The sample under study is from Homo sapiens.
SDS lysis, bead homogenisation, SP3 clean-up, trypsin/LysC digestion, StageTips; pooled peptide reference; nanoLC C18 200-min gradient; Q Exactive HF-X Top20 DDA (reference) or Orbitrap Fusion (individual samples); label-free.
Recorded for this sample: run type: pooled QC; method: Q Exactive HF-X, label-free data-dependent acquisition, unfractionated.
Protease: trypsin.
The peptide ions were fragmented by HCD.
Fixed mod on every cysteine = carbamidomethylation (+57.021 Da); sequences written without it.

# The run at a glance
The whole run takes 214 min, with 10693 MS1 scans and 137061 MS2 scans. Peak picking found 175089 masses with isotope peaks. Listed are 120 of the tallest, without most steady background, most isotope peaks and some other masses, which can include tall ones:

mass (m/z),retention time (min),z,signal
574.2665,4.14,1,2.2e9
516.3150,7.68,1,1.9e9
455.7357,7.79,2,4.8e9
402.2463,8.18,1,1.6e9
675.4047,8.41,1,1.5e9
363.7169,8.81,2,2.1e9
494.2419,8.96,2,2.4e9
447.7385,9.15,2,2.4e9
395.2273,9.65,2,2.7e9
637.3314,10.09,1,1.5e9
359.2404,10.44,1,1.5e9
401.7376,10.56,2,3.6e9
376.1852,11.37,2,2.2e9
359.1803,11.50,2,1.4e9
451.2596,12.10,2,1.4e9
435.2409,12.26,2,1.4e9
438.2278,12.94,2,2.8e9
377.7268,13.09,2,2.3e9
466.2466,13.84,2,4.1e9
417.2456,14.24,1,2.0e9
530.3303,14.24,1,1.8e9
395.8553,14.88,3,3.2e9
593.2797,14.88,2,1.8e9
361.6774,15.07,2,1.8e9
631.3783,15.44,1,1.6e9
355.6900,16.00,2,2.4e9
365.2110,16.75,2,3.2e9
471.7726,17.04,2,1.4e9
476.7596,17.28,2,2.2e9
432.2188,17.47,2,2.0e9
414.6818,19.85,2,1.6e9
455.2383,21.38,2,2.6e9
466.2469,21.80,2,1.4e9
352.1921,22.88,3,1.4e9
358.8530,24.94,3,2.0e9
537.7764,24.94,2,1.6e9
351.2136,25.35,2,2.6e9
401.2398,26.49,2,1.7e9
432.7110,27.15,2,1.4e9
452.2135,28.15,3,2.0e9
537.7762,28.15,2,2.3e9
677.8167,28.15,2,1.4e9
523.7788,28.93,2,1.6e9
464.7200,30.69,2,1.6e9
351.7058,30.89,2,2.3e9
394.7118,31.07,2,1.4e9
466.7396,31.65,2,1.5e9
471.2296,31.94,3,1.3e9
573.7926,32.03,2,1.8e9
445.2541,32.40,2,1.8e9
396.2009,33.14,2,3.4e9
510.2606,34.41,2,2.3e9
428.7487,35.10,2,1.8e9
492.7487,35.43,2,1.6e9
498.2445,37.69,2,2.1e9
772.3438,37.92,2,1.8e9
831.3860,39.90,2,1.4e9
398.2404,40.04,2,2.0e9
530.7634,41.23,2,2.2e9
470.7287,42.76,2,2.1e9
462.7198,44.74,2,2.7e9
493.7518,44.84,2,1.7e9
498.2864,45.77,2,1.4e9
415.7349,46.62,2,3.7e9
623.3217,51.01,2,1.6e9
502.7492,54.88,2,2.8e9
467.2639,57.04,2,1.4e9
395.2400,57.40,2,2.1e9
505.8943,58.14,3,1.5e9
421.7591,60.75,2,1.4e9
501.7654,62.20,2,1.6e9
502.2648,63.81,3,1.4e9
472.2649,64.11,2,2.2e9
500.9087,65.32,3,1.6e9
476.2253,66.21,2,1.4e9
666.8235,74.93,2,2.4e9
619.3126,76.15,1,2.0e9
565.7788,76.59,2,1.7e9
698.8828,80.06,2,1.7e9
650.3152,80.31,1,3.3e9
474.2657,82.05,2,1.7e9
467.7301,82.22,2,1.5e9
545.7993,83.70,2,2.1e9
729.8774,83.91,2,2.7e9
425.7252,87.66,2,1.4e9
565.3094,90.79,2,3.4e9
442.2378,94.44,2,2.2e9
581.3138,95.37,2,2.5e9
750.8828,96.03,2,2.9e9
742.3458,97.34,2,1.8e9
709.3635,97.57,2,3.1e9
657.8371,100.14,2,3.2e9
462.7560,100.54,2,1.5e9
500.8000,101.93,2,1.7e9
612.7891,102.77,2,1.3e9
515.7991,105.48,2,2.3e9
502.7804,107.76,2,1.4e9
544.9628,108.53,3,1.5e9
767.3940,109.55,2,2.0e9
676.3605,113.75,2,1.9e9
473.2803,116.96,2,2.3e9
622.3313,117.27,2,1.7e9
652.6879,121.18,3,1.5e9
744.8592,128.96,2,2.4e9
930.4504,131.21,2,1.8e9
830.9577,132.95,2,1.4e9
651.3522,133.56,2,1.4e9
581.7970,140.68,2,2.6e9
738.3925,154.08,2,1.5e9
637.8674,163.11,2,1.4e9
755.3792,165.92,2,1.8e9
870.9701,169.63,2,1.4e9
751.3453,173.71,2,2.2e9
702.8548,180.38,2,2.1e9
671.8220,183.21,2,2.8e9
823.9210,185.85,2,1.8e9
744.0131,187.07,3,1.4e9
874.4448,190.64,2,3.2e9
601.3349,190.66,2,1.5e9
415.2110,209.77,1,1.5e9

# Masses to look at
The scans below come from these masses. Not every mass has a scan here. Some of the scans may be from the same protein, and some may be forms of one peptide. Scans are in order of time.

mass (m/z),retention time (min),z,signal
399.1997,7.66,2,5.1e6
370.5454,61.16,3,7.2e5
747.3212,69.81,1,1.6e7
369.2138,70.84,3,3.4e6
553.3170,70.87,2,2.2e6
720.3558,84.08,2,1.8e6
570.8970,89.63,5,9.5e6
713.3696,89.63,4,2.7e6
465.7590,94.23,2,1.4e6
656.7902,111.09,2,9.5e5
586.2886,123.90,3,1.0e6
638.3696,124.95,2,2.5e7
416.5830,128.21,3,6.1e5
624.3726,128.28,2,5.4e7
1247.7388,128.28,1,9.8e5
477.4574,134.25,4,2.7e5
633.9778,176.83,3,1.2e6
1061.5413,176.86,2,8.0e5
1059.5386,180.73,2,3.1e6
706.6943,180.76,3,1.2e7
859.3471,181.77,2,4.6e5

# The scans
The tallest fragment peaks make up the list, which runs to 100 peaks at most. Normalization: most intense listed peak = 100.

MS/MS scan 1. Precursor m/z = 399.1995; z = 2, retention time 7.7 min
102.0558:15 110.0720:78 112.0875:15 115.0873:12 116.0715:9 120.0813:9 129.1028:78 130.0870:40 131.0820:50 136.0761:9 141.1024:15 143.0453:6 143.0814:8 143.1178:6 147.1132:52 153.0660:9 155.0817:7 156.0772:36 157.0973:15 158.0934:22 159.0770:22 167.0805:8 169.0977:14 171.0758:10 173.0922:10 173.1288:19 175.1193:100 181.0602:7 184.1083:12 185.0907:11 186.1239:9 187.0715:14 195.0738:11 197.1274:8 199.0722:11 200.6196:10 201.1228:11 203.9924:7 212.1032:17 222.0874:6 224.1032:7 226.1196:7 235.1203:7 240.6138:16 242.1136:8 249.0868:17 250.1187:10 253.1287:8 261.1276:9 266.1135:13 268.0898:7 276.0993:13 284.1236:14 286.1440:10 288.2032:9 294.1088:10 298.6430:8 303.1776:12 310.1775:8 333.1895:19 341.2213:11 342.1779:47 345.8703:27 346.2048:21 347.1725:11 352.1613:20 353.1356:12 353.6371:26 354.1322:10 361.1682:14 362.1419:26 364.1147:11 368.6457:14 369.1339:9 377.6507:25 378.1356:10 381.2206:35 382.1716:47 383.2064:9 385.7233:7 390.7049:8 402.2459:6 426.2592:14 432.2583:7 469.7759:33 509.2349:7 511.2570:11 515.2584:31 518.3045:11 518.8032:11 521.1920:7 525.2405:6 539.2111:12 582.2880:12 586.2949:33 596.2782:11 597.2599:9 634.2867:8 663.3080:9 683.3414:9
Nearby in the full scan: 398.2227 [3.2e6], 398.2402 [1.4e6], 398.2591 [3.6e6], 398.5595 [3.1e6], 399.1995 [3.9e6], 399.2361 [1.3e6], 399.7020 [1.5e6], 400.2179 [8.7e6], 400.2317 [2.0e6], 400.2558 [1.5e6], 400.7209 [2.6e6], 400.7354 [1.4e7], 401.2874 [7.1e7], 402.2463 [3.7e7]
Proposed peptide: NPADPQR 0.90
Fragment assignments:
y1: 175.12
y2: 303.18
y4: 515.26
y5: 586.29
y6: 683.34
y6²⁺: 342.18
b2: 212.10
y1-NH3: 158.09
y3-NH3: 383.21
b2-NH3: 195.07
b3-NH3: 266.11
a2: 184.11
R-NH3 immonium: 112.09

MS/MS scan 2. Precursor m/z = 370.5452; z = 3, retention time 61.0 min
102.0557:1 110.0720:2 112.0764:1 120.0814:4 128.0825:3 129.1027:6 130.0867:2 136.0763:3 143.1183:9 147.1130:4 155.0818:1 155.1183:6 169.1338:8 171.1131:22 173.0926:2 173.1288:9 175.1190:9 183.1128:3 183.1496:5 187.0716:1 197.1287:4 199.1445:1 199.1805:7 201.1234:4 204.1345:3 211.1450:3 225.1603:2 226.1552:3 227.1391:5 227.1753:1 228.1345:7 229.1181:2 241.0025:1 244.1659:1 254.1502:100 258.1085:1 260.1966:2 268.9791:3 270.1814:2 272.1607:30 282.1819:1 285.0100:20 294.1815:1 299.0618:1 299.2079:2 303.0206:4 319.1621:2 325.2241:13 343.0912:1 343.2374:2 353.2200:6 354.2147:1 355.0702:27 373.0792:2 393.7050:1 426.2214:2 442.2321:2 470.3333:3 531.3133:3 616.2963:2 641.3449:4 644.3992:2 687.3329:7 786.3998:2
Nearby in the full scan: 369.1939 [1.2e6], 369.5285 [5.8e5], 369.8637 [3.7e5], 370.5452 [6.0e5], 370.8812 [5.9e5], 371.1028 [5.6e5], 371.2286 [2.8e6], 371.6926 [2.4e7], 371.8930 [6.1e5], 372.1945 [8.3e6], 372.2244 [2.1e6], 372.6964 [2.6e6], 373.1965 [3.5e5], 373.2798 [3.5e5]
Proposed peptide: ILPVAW(kyn)HNR 0.40
Fragment assignments:
y1: 175.12
y3: 426.22
y4: 616.30
y5: 687.33
y6: 786.40
y6²⁺: 393.71
y7²⁺: 442.23
b2: 227.18
a2: 199.18
H immonium: 110.07

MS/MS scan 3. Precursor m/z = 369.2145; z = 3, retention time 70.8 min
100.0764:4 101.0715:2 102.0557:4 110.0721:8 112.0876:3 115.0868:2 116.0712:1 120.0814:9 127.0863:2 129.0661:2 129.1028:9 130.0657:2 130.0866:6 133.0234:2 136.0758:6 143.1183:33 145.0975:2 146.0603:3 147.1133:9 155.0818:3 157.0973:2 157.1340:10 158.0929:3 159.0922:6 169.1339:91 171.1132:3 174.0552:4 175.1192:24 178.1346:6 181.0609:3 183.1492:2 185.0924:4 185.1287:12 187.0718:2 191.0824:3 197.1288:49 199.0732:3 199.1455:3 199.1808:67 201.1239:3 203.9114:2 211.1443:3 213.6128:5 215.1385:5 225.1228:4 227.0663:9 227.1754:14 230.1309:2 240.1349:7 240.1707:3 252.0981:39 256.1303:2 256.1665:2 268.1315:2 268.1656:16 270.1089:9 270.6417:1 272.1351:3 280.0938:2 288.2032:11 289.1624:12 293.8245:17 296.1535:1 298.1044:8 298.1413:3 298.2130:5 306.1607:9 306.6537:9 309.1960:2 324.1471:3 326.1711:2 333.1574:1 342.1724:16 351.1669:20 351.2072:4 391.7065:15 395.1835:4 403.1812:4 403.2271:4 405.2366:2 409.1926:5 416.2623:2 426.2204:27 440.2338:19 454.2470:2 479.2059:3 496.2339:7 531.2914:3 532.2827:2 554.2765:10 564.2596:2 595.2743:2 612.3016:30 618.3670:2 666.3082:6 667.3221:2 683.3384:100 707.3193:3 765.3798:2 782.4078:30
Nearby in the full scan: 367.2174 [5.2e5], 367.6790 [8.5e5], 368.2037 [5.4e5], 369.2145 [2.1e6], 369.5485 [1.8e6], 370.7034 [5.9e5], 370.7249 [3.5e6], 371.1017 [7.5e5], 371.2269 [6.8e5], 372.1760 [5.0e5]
Proposed peptide: ILPVAWHNR 0.99
Fragment assignments:
y1: 175.12
y2: 289.16
y3: 426.22
y3²⁺: 213.61
y4: 612.30
y4²⁺: 306.65
y5: 683.34
y5²⁺: 342.17
y6: 782.41
y6²⁺: 391.71
y7²⁺: 440.23
y7³⁺: 293.82
b2: 227.18
y1-NH3: 158.09
y2-NH3: 272.14
y3-NH3: 409.19
y4-NH3: 595.27
y4-NH3²⁺: 298.14
y5-NH3: 666.31
y6-NH3: 765.38
a2: 199.18
int. VA-CO: 143.12
int. PV-CO: 169.13
int. VA: 171.11
int. LP-CO: 183.15
int. PV: 197.13
int. LP: 211.14
int. PVA: 268.17
int. WH-CO: 296.15
int. WH: 324.15
int. AWH: 395.18
int. PVAW: 454.25
H immonium: 110.07
R-NH3 immonium: 112.09
W immonium: 159.09

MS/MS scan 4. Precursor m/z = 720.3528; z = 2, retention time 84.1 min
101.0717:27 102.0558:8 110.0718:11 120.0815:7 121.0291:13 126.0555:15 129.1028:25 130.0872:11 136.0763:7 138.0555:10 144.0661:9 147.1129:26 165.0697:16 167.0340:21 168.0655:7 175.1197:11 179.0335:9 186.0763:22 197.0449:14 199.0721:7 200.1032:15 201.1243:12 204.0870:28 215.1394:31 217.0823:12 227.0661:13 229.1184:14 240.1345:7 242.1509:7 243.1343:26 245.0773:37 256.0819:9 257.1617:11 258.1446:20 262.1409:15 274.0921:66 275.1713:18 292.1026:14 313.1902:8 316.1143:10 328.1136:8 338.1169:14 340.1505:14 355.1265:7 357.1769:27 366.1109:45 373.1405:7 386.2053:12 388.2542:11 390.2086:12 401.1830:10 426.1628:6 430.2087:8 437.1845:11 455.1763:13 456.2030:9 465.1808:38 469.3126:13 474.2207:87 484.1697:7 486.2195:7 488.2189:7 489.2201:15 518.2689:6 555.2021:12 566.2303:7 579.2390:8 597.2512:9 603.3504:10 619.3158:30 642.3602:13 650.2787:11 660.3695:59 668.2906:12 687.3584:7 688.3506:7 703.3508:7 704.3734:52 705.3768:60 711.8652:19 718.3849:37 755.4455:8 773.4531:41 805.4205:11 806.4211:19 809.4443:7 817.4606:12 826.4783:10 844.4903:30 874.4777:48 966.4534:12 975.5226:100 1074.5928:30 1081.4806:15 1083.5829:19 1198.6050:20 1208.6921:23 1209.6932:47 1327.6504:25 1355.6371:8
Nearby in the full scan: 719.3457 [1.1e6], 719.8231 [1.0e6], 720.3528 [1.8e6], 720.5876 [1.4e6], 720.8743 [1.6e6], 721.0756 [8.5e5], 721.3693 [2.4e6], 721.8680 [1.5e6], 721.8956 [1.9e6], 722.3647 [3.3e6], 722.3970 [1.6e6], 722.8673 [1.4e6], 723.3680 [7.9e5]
Proposed peptide: M(ox)W(diox)VTGVVTQGASR 0.90
Fragment assignments:
y1: 175.12
y4: 390.21
y5: 518.27
y6: 619.32
y7: 718.38
y8: 817.46
y9: 874.48
y10: 975.52
y11: 1074.59
b2: 366.11
b3: 465.18
b4: 566.23
b3-CH4SO: 401.18
a2: 338.12
a3: 437.18
p-CH4SO²⁺: 688.35
int. VTG-H2O: 240.13
int. VTG: 258.14
int. VTQG: 386.21
Q immonium: 101.07

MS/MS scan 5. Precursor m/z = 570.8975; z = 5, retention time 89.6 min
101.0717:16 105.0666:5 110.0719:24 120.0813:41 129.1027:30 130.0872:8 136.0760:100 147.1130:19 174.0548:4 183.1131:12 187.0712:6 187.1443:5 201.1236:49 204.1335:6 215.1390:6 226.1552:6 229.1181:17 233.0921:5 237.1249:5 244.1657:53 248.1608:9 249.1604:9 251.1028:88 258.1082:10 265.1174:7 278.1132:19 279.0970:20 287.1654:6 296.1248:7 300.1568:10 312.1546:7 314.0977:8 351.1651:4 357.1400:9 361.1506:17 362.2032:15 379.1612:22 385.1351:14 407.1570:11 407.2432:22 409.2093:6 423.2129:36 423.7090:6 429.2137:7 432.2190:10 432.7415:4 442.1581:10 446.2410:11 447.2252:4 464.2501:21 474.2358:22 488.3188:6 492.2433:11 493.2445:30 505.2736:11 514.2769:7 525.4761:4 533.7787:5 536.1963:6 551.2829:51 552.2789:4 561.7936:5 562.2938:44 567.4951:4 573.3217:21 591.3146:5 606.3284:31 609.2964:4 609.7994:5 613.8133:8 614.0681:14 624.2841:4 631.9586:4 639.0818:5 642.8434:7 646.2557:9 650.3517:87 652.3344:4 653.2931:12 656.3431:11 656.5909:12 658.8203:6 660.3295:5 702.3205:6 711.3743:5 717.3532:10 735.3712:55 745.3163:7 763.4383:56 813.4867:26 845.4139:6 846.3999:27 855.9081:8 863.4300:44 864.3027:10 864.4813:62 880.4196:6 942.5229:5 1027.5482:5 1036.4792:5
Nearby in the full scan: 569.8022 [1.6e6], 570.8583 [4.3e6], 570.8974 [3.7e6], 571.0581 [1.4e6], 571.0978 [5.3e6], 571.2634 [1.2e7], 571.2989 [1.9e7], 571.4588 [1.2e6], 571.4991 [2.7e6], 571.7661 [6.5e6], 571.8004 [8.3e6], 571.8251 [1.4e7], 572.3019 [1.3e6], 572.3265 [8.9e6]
Proposed peptide: DLAVHQTGHNSGVIHSGIYYKPESLK 0.90
Fragment assignments:
y1: 147.11
y5: 573.32
y5²⁺: 287.17
y7: 864.48
y7²⁺: 432.74
y8: 1027.55
y8²⁺: 514.28
y11²⁺: 642.84
y12²⁺: 711.37
b2: 229.12
b3: 300.16
b13²⁺: 658.82
b17²⁺: 855.91
b20³⁺: 717.35
y1-H2O: 129.10
y1-NH3: 130.09
y8-H2O²⁺: 505.27
a2: 201.12
p-NH3⁵⁺: 567.50
int. GVIH: 407.24
int. YYKP: 552.28
Q immonium: 101.07
H immonium: 110.07
Y immonium: 136.08
Another precursor seems to contribute: GGYTLVSGYPK, 2+, precursor 571.30. Ions: y2 244.17, b3 278.11, b4 379.16, y4 464.25, b5 492.24, y5 551.28, b6 591.31, y6 650.35, b8 735.37, y7 763.44

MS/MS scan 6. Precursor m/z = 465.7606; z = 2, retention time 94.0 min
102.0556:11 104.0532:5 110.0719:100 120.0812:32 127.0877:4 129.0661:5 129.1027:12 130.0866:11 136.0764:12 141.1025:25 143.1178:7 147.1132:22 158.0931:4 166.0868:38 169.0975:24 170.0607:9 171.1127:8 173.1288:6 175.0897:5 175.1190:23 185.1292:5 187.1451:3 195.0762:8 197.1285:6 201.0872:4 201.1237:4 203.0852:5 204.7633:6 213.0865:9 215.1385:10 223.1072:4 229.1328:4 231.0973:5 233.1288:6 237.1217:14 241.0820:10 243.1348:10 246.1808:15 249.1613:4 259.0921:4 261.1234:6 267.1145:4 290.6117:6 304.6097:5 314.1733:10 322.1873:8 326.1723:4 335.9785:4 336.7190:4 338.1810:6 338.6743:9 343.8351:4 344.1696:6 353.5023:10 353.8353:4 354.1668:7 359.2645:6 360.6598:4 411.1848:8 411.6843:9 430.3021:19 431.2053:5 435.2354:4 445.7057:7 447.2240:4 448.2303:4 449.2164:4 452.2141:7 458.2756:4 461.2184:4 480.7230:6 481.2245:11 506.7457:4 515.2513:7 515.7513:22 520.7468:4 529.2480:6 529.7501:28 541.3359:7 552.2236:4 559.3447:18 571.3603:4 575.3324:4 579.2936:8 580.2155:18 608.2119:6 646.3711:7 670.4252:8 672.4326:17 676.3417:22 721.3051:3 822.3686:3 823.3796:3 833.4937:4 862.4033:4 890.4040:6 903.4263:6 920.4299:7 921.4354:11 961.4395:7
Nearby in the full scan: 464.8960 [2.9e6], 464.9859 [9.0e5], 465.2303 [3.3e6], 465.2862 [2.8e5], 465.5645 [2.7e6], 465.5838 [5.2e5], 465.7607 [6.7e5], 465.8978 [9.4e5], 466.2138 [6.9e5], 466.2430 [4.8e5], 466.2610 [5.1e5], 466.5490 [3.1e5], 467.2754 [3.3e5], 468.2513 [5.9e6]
Proposed peptide: EELEALVK 0.99
Fragment assignments:
y1: 147.11
y2: 246.18
y3: 359.26
y4: 430.30
y5: 559.34
y6: 672.43
y6²⁺: 336.72
b2: 259.09
y1-H2O: 129.10
y1-NH3: 130.09
y5-H2O: 541.34
b2-H2O: 241.08
b3-H2O: 354.17
a1: 102.06
a2: 231.10

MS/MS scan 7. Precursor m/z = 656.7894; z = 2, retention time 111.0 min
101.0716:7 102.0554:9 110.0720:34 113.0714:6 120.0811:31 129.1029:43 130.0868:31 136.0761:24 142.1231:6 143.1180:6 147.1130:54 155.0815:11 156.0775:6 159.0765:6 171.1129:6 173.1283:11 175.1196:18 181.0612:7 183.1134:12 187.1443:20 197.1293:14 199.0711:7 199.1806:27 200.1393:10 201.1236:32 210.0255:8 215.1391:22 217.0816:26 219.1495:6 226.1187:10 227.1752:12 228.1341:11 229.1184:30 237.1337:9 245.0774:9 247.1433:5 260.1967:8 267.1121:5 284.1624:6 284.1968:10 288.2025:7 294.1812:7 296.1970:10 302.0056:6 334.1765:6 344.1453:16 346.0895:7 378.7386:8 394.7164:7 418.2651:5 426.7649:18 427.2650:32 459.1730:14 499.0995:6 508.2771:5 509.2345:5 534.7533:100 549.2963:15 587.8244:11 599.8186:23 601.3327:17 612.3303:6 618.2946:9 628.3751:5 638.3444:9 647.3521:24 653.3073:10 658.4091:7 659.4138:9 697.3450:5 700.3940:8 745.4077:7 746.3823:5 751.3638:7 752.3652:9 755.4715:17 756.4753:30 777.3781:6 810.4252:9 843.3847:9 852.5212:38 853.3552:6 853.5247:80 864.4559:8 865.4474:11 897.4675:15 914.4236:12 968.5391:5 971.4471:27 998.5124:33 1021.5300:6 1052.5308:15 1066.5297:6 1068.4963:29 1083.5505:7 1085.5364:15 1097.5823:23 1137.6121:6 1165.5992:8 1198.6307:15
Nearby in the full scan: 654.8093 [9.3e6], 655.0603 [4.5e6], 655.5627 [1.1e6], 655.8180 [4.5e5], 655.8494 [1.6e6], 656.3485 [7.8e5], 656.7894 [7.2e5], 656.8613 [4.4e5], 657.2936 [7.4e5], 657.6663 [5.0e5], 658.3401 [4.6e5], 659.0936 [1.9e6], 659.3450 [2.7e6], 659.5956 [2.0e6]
Proposed peptide: DEPGAW(kyn)EETFK 0.90
Fragment assignments:
y1: 147.11
y2: 294.18
y5: 653.31
y6: 843.38
y7: 914.42
y8: 971.45
y9: 1068.50
y9²⁺: 534.75
b2: 245.08
y1-H2O: 129.10
y1-NH3: 130.09
a2: 217.08
int. PGA: 226.12
E immonium: 102.06
F immonium: 120.08

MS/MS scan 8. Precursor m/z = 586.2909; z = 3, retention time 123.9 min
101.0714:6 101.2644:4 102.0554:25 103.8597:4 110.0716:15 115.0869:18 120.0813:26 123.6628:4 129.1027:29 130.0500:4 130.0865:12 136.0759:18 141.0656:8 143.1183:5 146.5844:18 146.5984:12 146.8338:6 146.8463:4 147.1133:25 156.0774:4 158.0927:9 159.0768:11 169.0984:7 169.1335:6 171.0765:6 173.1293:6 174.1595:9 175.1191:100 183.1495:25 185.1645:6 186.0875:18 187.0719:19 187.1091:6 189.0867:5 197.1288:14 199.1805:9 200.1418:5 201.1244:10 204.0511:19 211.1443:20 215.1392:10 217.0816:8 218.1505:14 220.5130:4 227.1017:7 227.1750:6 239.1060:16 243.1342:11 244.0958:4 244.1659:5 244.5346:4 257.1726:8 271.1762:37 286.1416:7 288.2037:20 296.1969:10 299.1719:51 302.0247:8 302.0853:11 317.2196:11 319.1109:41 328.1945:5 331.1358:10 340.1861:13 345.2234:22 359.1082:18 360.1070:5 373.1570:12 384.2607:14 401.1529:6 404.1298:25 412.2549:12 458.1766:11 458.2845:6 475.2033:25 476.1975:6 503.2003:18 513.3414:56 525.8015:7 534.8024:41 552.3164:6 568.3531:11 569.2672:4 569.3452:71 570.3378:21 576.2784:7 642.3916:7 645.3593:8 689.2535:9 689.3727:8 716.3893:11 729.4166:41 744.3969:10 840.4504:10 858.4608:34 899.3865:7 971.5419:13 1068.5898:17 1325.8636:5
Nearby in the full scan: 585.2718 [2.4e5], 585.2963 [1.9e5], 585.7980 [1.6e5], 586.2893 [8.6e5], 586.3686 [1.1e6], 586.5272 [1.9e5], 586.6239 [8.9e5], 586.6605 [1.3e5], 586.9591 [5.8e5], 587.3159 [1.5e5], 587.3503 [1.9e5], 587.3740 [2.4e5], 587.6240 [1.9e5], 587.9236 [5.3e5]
Proposed peptide: none found

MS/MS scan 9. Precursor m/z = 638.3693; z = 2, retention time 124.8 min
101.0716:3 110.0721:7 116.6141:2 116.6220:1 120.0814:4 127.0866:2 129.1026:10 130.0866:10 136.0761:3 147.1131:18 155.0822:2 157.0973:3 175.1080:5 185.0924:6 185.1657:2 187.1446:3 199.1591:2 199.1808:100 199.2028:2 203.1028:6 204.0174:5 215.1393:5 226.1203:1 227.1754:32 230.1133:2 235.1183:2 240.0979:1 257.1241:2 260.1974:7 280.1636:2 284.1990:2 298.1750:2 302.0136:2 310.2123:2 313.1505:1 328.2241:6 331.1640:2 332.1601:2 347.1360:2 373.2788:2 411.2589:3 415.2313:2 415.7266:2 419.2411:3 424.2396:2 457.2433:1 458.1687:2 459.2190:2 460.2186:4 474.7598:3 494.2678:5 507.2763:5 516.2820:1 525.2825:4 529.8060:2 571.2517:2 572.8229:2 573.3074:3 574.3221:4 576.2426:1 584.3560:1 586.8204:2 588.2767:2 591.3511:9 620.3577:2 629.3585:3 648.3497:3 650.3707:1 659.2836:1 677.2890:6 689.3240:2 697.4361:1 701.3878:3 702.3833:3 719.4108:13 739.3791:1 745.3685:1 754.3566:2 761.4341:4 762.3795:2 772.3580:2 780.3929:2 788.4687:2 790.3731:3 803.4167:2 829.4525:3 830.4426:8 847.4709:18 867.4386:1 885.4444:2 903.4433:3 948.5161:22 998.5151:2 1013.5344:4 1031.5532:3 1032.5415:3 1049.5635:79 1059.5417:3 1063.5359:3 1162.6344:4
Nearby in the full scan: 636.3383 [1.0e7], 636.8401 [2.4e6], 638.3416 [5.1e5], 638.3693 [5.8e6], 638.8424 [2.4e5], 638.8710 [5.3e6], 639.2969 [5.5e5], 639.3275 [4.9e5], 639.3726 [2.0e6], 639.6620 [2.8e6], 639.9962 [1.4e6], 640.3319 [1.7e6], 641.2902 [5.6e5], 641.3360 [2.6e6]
Proposed peptide: LITTQQW(diox)LIK 0.90
Fragment assignments:
y1: 147.11
y2: 260.20
y3: 373.28
y4: 591.35
y5: 719.41
y6: 847.47
y6²⁺: 424.24
y7: 948.52
y7²⁺: 474.76
y8: 1049.56
y8²⁺: 525.28
y9: 1162.63
b2: 227.18
b3: 328.22
y1-H2O: 129.10
y1-NH3: 130.09
y4-NH3: 574.32
y5-NH3: 702.38
y6-NH3: 830.44
y6-NH3²⁺: 415.73
y8-H2O: 1031.55
y8-NH3: 1032.54
y8-H2O²⁺: 516.28
y9-H2O²⁺: 572.82
y9-NH3²⁺: 573.31
b3-H2O: 310.21
b4-H2O: 411.26
b7-H2O: 885.44
a2: 199.18
p-H2O²⁺: 629.36
int. TT-CO: 175.11
int. TT-H2O: 185.09
int. IT-CO: 187.14
int. TT: 203.10
int. IT: 215.14
int. TQ: 230.11
int. QQ: 257.12
int. TTQ-H2O: 313.15
int. TTQ: 331.16
int. W(diox)L: 332.16
int. QW(diox): 347.14
int. TTQQ: 459.22
int. QW(diox)L: 460.22
int. TQQW(diox): 576.24
int. QQW(diox)L: 588.28
Q immonium: 101.07

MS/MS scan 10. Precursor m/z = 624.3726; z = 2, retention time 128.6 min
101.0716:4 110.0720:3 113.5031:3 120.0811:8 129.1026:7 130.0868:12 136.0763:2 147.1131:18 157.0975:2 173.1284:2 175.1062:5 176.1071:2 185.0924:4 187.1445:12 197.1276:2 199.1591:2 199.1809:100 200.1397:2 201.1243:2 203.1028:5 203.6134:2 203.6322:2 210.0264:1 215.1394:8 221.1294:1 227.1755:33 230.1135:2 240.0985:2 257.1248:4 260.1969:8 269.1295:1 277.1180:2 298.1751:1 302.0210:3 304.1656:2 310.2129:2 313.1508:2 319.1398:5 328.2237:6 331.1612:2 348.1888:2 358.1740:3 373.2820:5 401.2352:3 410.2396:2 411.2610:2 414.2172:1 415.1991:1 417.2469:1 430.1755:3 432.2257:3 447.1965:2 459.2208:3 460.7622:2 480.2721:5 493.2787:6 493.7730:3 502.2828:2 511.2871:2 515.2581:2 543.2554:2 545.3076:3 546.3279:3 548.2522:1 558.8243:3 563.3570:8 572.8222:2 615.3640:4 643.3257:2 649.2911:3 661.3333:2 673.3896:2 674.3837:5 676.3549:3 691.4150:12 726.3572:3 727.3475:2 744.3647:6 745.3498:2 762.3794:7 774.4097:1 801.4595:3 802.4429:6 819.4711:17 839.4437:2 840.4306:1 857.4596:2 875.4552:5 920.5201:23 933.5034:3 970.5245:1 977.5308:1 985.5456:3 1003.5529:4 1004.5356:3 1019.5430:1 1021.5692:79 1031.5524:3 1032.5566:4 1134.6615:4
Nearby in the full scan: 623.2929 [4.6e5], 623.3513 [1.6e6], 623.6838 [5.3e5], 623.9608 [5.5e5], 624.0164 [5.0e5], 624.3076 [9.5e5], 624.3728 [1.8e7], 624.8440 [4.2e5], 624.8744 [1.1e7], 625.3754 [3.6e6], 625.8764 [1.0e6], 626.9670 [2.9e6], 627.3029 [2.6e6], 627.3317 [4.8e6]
Compared with scan 9, this peptide measures about 27.99 Da lighter. The peaks in common include that scan's b2, b3, y1, y2 and y3. Moved by the same mass, divided by the ion's charge: that scan's y4 to 563.36, y5 to 691.42, y6 to 819.47, y6²⁺ to 410.24, y7 to 920.52.
Proposed peptide: LITTQQW(kyn)LIK 0.90
Fragment assignments:
y1: 147.11
y2: 260.20
y3: 373.28
y4: 563.36
y5: 691.42
y6: 819.47
y6²⁺: 410.24
y7: 920.52
y7²⁺: 460.76
y8: 1021.57
y8²⁺: 511.29
y9: 1134.66
b2: 227.18
b3: 328.22
b7: 875.46
y1-H2O: 129.10
y1-NH3: 130.09
y4-NH3: 546.33
y5-NH3: 674.38
y6-NH3: 802.44
y8-H2O: 1003.55
y8-NH3: 1004.54
y8-H2O²⁺: 502.28
y9-H2O²⁺: 558.82
b3-H2O: 310.21
b4-H2O: 411.26
b7-H2O: 857.46
a2: 199.18
p-H2O²⁺: 615.36
int. TT-CO: 175.11
int. TT-H2O: 185.09
int. IT-CO: 187.14
int. IT-H2O: 197.13
int. TT: 203.10
int. IT: 215.14
int. TQ: 230.11
int. QQ: 257.12
int. W(kyn)L: 304.17
int. TTQ-H2O: 313.15
int. QW(kyn): 319.14
int. TTQ: 331.16
int. TQQ: 358.17
int. W(kyn)LI: 417.25
int. QW(kyn)L: 432.23
int. QQW(kyn): 447.20
int. TTQQ: 459.22
int. QW(kyn)LI: 545.31
Q immonium: 101.07

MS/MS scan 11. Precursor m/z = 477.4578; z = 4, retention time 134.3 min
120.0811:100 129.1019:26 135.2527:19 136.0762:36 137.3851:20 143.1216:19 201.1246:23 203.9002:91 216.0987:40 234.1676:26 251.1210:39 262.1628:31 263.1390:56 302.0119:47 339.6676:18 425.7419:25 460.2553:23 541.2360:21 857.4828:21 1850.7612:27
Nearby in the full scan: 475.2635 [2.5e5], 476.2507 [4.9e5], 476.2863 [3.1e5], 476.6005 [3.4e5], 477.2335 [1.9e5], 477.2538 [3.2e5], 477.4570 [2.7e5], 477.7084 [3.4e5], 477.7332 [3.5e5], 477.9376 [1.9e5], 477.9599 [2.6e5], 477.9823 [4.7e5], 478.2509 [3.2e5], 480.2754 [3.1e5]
Proposed peptide: no peptide assigned

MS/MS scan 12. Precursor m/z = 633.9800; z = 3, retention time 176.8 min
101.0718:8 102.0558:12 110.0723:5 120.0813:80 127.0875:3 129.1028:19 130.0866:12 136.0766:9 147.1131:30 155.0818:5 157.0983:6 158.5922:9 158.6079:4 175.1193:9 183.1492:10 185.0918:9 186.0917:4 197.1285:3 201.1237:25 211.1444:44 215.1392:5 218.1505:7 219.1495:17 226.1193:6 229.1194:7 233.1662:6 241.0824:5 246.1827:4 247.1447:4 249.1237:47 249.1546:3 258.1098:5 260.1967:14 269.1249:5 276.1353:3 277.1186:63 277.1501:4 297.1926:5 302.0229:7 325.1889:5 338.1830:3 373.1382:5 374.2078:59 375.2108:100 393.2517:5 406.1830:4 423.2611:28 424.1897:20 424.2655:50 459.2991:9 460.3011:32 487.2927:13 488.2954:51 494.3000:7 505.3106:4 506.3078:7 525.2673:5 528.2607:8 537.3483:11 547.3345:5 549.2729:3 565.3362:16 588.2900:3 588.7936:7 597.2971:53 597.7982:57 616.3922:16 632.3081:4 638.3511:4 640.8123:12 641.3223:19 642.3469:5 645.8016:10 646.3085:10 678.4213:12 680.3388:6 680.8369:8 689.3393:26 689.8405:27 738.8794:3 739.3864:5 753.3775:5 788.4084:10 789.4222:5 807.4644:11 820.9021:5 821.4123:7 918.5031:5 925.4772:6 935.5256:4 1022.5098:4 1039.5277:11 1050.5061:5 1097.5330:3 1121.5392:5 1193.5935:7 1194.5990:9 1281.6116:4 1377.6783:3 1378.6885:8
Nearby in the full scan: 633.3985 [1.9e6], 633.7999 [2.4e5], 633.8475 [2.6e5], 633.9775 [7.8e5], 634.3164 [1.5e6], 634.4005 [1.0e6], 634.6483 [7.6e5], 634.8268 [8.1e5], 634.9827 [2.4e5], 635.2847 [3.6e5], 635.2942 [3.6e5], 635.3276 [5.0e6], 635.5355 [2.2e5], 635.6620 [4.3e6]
Proposed peptide: FEFVPSPGNHFIW(kyn)YR 0.90
Fragment assignments:
y1: 175.12
y2: 338.18
y3: 528.26
y5: 788.41
y6: 925.48
y7: 1039.53
y9: 1193.59
y9²⁺: 597.30
y10²⁺: 640.81
y11: 1377.68
y11²⁺: 689.34
y12²⁺: 738.88
b2: 277.12
b3: 424.19
y9-NH3²⁺: 588.79
y10-NH3²⁺: 632.31
y11-H2O²⁺: 680.34
y11-NH3²⁺: 680.84
b3-H2O: 406.18
a2: 249.12
int. PGN: 269.12
E immonium: 102.06
H immonium: 110.07
F immonium: 120.08
Y immonium: 136.08
y9²⁺ isotope: 597.80
y11²⁺ isotope: 689.84
y12²⁺ isotope: 739.39
y9 isotope: 1194.60

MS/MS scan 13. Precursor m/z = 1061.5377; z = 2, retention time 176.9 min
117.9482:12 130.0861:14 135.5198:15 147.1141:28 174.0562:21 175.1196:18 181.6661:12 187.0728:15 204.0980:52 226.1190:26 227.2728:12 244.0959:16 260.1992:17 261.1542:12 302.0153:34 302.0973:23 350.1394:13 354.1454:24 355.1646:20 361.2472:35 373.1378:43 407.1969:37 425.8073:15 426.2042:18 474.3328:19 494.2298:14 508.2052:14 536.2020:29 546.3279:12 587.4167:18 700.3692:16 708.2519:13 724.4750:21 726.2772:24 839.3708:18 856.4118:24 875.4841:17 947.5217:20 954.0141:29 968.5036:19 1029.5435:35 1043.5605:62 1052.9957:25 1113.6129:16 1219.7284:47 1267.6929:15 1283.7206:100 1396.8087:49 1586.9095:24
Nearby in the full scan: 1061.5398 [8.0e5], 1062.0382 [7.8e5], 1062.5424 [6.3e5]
Proposed peptide: ADGEYW(kyn)LGLQNM(ox)HLLTLK 0.90
Fragment assignments:
y1: 147.11
y2: 260.20
y3: 361.25
y4: 474.33
y5: 587.42
y6: 724.48
y9: 1113.61
y11: 1283.72
y12: 1396.81
y14²⁺: 875.48
y16²⁺: 968.50
b2: 187.07
b3: 244.10
b4: 373.14
b5: 536.20
b6: 726.28
b7: 839.37
y1-NH3: 130.09
y11-CH4SO: 1219.73
a5: 508.21
p-CH4SO²⁺: 1029.54
int. GEY: 350.14
int. YW(kyn): 354.15

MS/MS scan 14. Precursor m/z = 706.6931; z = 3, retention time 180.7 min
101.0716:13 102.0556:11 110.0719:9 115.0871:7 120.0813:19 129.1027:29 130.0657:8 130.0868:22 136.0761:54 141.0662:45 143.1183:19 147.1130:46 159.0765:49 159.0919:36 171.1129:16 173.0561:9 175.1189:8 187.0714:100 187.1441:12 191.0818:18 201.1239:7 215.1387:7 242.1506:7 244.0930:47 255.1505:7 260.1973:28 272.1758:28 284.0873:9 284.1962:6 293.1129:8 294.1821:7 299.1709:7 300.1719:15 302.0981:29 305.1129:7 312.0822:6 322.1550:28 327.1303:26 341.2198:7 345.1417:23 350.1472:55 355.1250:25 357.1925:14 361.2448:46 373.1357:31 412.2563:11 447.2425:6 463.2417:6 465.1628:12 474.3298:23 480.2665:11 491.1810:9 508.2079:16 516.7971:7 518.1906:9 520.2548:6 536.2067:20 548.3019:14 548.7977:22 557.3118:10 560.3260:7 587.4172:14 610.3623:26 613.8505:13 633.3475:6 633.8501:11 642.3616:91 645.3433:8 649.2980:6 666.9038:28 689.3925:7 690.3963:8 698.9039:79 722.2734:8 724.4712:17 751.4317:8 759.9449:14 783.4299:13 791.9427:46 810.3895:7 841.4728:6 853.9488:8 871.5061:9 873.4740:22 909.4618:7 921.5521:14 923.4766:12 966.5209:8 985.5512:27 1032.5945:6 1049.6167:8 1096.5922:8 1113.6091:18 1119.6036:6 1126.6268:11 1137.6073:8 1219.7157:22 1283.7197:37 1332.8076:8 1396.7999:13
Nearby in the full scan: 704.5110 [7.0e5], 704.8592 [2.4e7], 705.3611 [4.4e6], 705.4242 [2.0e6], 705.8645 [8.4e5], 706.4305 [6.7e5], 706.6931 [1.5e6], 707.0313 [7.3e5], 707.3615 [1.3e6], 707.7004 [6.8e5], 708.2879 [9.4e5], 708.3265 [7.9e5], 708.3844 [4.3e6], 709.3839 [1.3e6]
Against scan 13, this peptide measures about 4.00 Da lighter. The peaks in common include scan 13's y2, y3, y4, y5, y6, y9, y11 and y12. Moved by the same mass, divided by the ion's charge: that scan's b6 to 722.27, y14²⁺ to 873.47.
Proposed peptide: ADGEYWLGLQNM(ox)HLLTLK 0.99
Fragment assignments:
y1: 147.11
y2: 260.20
y3: 361.24
y4: 474.33
y5: 587.42
y6: 724.47
y7: 871.51
y8: 985.55
y9: 1113.61
y9²⁺: 557.31
y10²⁺: 613.85
y11: 1283.72
y11²⁺: 642.36
y12: 1396.80
y12²⁺: 698.90
y13²⁺: 791.94
y14²⁺: 873.47
b2: 187.07
b3: 244.09
b4: 373.14
b6: 722.27
y1-H2O: 129.10
y1-NH3: 130.09
y8-CH4SO: 921.55
y9-CH4SO: 1049.62
y9-NH3: 1096.59
y9-H2O²⁺: 548.30
y9-NH3²⁺: 548.80
y11-CH4SO: 1219.72
y11-CH4SO²⁺: 610.36
y11-NH3²⁺: 633.85
y12-CH4SO: 1332.81
y12-CH4SO²⁺: 666.90
y12-NH3²⁺: 690.40
y13-CH4SO²⁺: 759.94
y13-NH3²⁺: 783.43
y14-CH4SO²⁺: 841.47
b4-H2O: 355.13
b5-H2O: 518.19
a2: 159.08
a4: 345.14
int. LG-CO: 143.12
int. LG: 171.11
int. DG: 173.06
int. LT-CO: 187.14
int. LT: 215.14
int. LQ: 242.15
int. WL-CO: 272.18
int. DGE-H2O: 284.09
int. LGL: 284.20
int. EY: 293.11
int. GLQ: 299.17
int. WL: 300.17
int. DGE: 302.10
int. WLG: 357.19
int. LGLQ: 412.26
int. DGEY: 465.16
int. YWLG: 520.25
Q immonium: 101.07
E immonium: 102.06
H immonium: 110.07
Y immonium: 136.08
W immonium: 159.09

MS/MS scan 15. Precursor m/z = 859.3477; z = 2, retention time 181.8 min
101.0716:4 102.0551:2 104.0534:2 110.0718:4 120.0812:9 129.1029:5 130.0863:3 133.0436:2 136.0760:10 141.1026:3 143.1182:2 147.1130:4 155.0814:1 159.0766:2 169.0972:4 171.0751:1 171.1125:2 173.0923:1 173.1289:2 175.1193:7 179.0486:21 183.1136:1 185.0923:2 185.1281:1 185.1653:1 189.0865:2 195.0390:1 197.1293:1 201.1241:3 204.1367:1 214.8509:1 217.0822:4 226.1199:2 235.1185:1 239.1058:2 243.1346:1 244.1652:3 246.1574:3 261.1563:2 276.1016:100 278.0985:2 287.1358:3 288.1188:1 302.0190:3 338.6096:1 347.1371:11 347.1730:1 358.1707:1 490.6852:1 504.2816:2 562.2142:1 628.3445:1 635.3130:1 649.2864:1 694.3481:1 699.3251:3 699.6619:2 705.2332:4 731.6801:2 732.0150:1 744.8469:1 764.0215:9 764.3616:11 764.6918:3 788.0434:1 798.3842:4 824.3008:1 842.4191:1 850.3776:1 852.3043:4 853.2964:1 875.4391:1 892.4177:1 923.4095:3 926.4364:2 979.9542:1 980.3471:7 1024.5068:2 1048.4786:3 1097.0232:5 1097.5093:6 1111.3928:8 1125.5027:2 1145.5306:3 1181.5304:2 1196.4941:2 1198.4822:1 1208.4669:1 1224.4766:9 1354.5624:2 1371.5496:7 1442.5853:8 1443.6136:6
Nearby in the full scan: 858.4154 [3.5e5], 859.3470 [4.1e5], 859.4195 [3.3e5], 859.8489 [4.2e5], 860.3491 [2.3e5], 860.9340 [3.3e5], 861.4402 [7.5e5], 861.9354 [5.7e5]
Proposed peptide: YCEHDFQMLFAPC 0.99
Fragment assignments:
y1: 179.05
y2: 276.10
y3: 347.14
b5: 705.23
b6: 852.30
b7: 980.35
b7²⁺: 490.69
b8: 1111.39
b9: 1224.48
b10: 1371.55
b11: 1442.59
a6: 824.30
a9: 1196.49
int. AP-CO: 141.10
int. AP: 169.10
Q immonium: 101.07
E immonium: 102.06
M immonium: 104.05
H immonium: 110.07
F immonium: 120.08
C(cam) immonium: 133.04
Y immonium: 136.08

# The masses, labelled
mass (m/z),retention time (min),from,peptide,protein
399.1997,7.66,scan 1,NPADPQR,EFEMP1
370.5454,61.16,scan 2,ILPVAW(kyn)HNR (only a guess),"MFGE8, if the peptide is right"
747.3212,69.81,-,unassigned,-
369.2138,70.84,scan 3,ILPVAWHNR,MFGE8
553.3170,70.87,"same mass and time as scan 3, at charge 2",ILPVAWHNR,MFGE8
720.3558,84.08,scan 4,M(ox)W(diox)VTGVVTQGASR,MFGE8
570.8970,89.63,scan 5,DLAVHQTGHNSGVIHSGIYYKPESLK,L2HGDH
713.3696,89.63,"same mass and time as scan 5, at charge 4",DLAVHQTGHNSGVIHSGIYYKPESLK,L2HGDH
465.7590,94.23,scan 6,EELEALVK,DPYSL4
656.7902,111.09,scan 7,DEPGAW(kyn)EETFK,GANAB
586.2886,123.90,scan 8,unassigned,-
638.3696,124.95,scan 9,LITTQQW(diox)LIK,MT-ATP6
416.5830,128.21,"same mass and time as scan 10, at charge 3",LITTQQW(kyn)LIK,MT-ATP6
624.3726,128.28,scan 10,LITTQQW(kyn)LIK,MT-ATP6
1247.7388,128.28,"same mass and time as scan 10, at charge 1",LITTQQW(kyn)LIK,MT-ATP6
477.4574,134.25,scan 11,unassigned,-
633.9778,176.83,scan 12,FEFVPSPGNHFIW(kyn)YR,BCS1L
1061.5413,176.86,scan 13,ADGEYW(kyn)LGLQNM(ox)HLLTLK,MFAP4
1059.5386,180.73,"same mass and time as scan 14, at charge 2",ADGEYWLGLQNM(ox)HLLTLK,MFAP4
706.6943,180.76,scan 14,ADGEYWLGLQNM(ox)HLLTLK,MFAP4
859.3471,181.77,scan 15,YCEHDFQMLFAPC,LIMS1 (or a close relative)

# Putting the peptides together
- Scans 3 and 4: 2 peptides of Lactadherin (MFGE8, Q08431). These scans cover residues 136-148 and 369-377 of its 387 residues. Scan 2 may belong here too.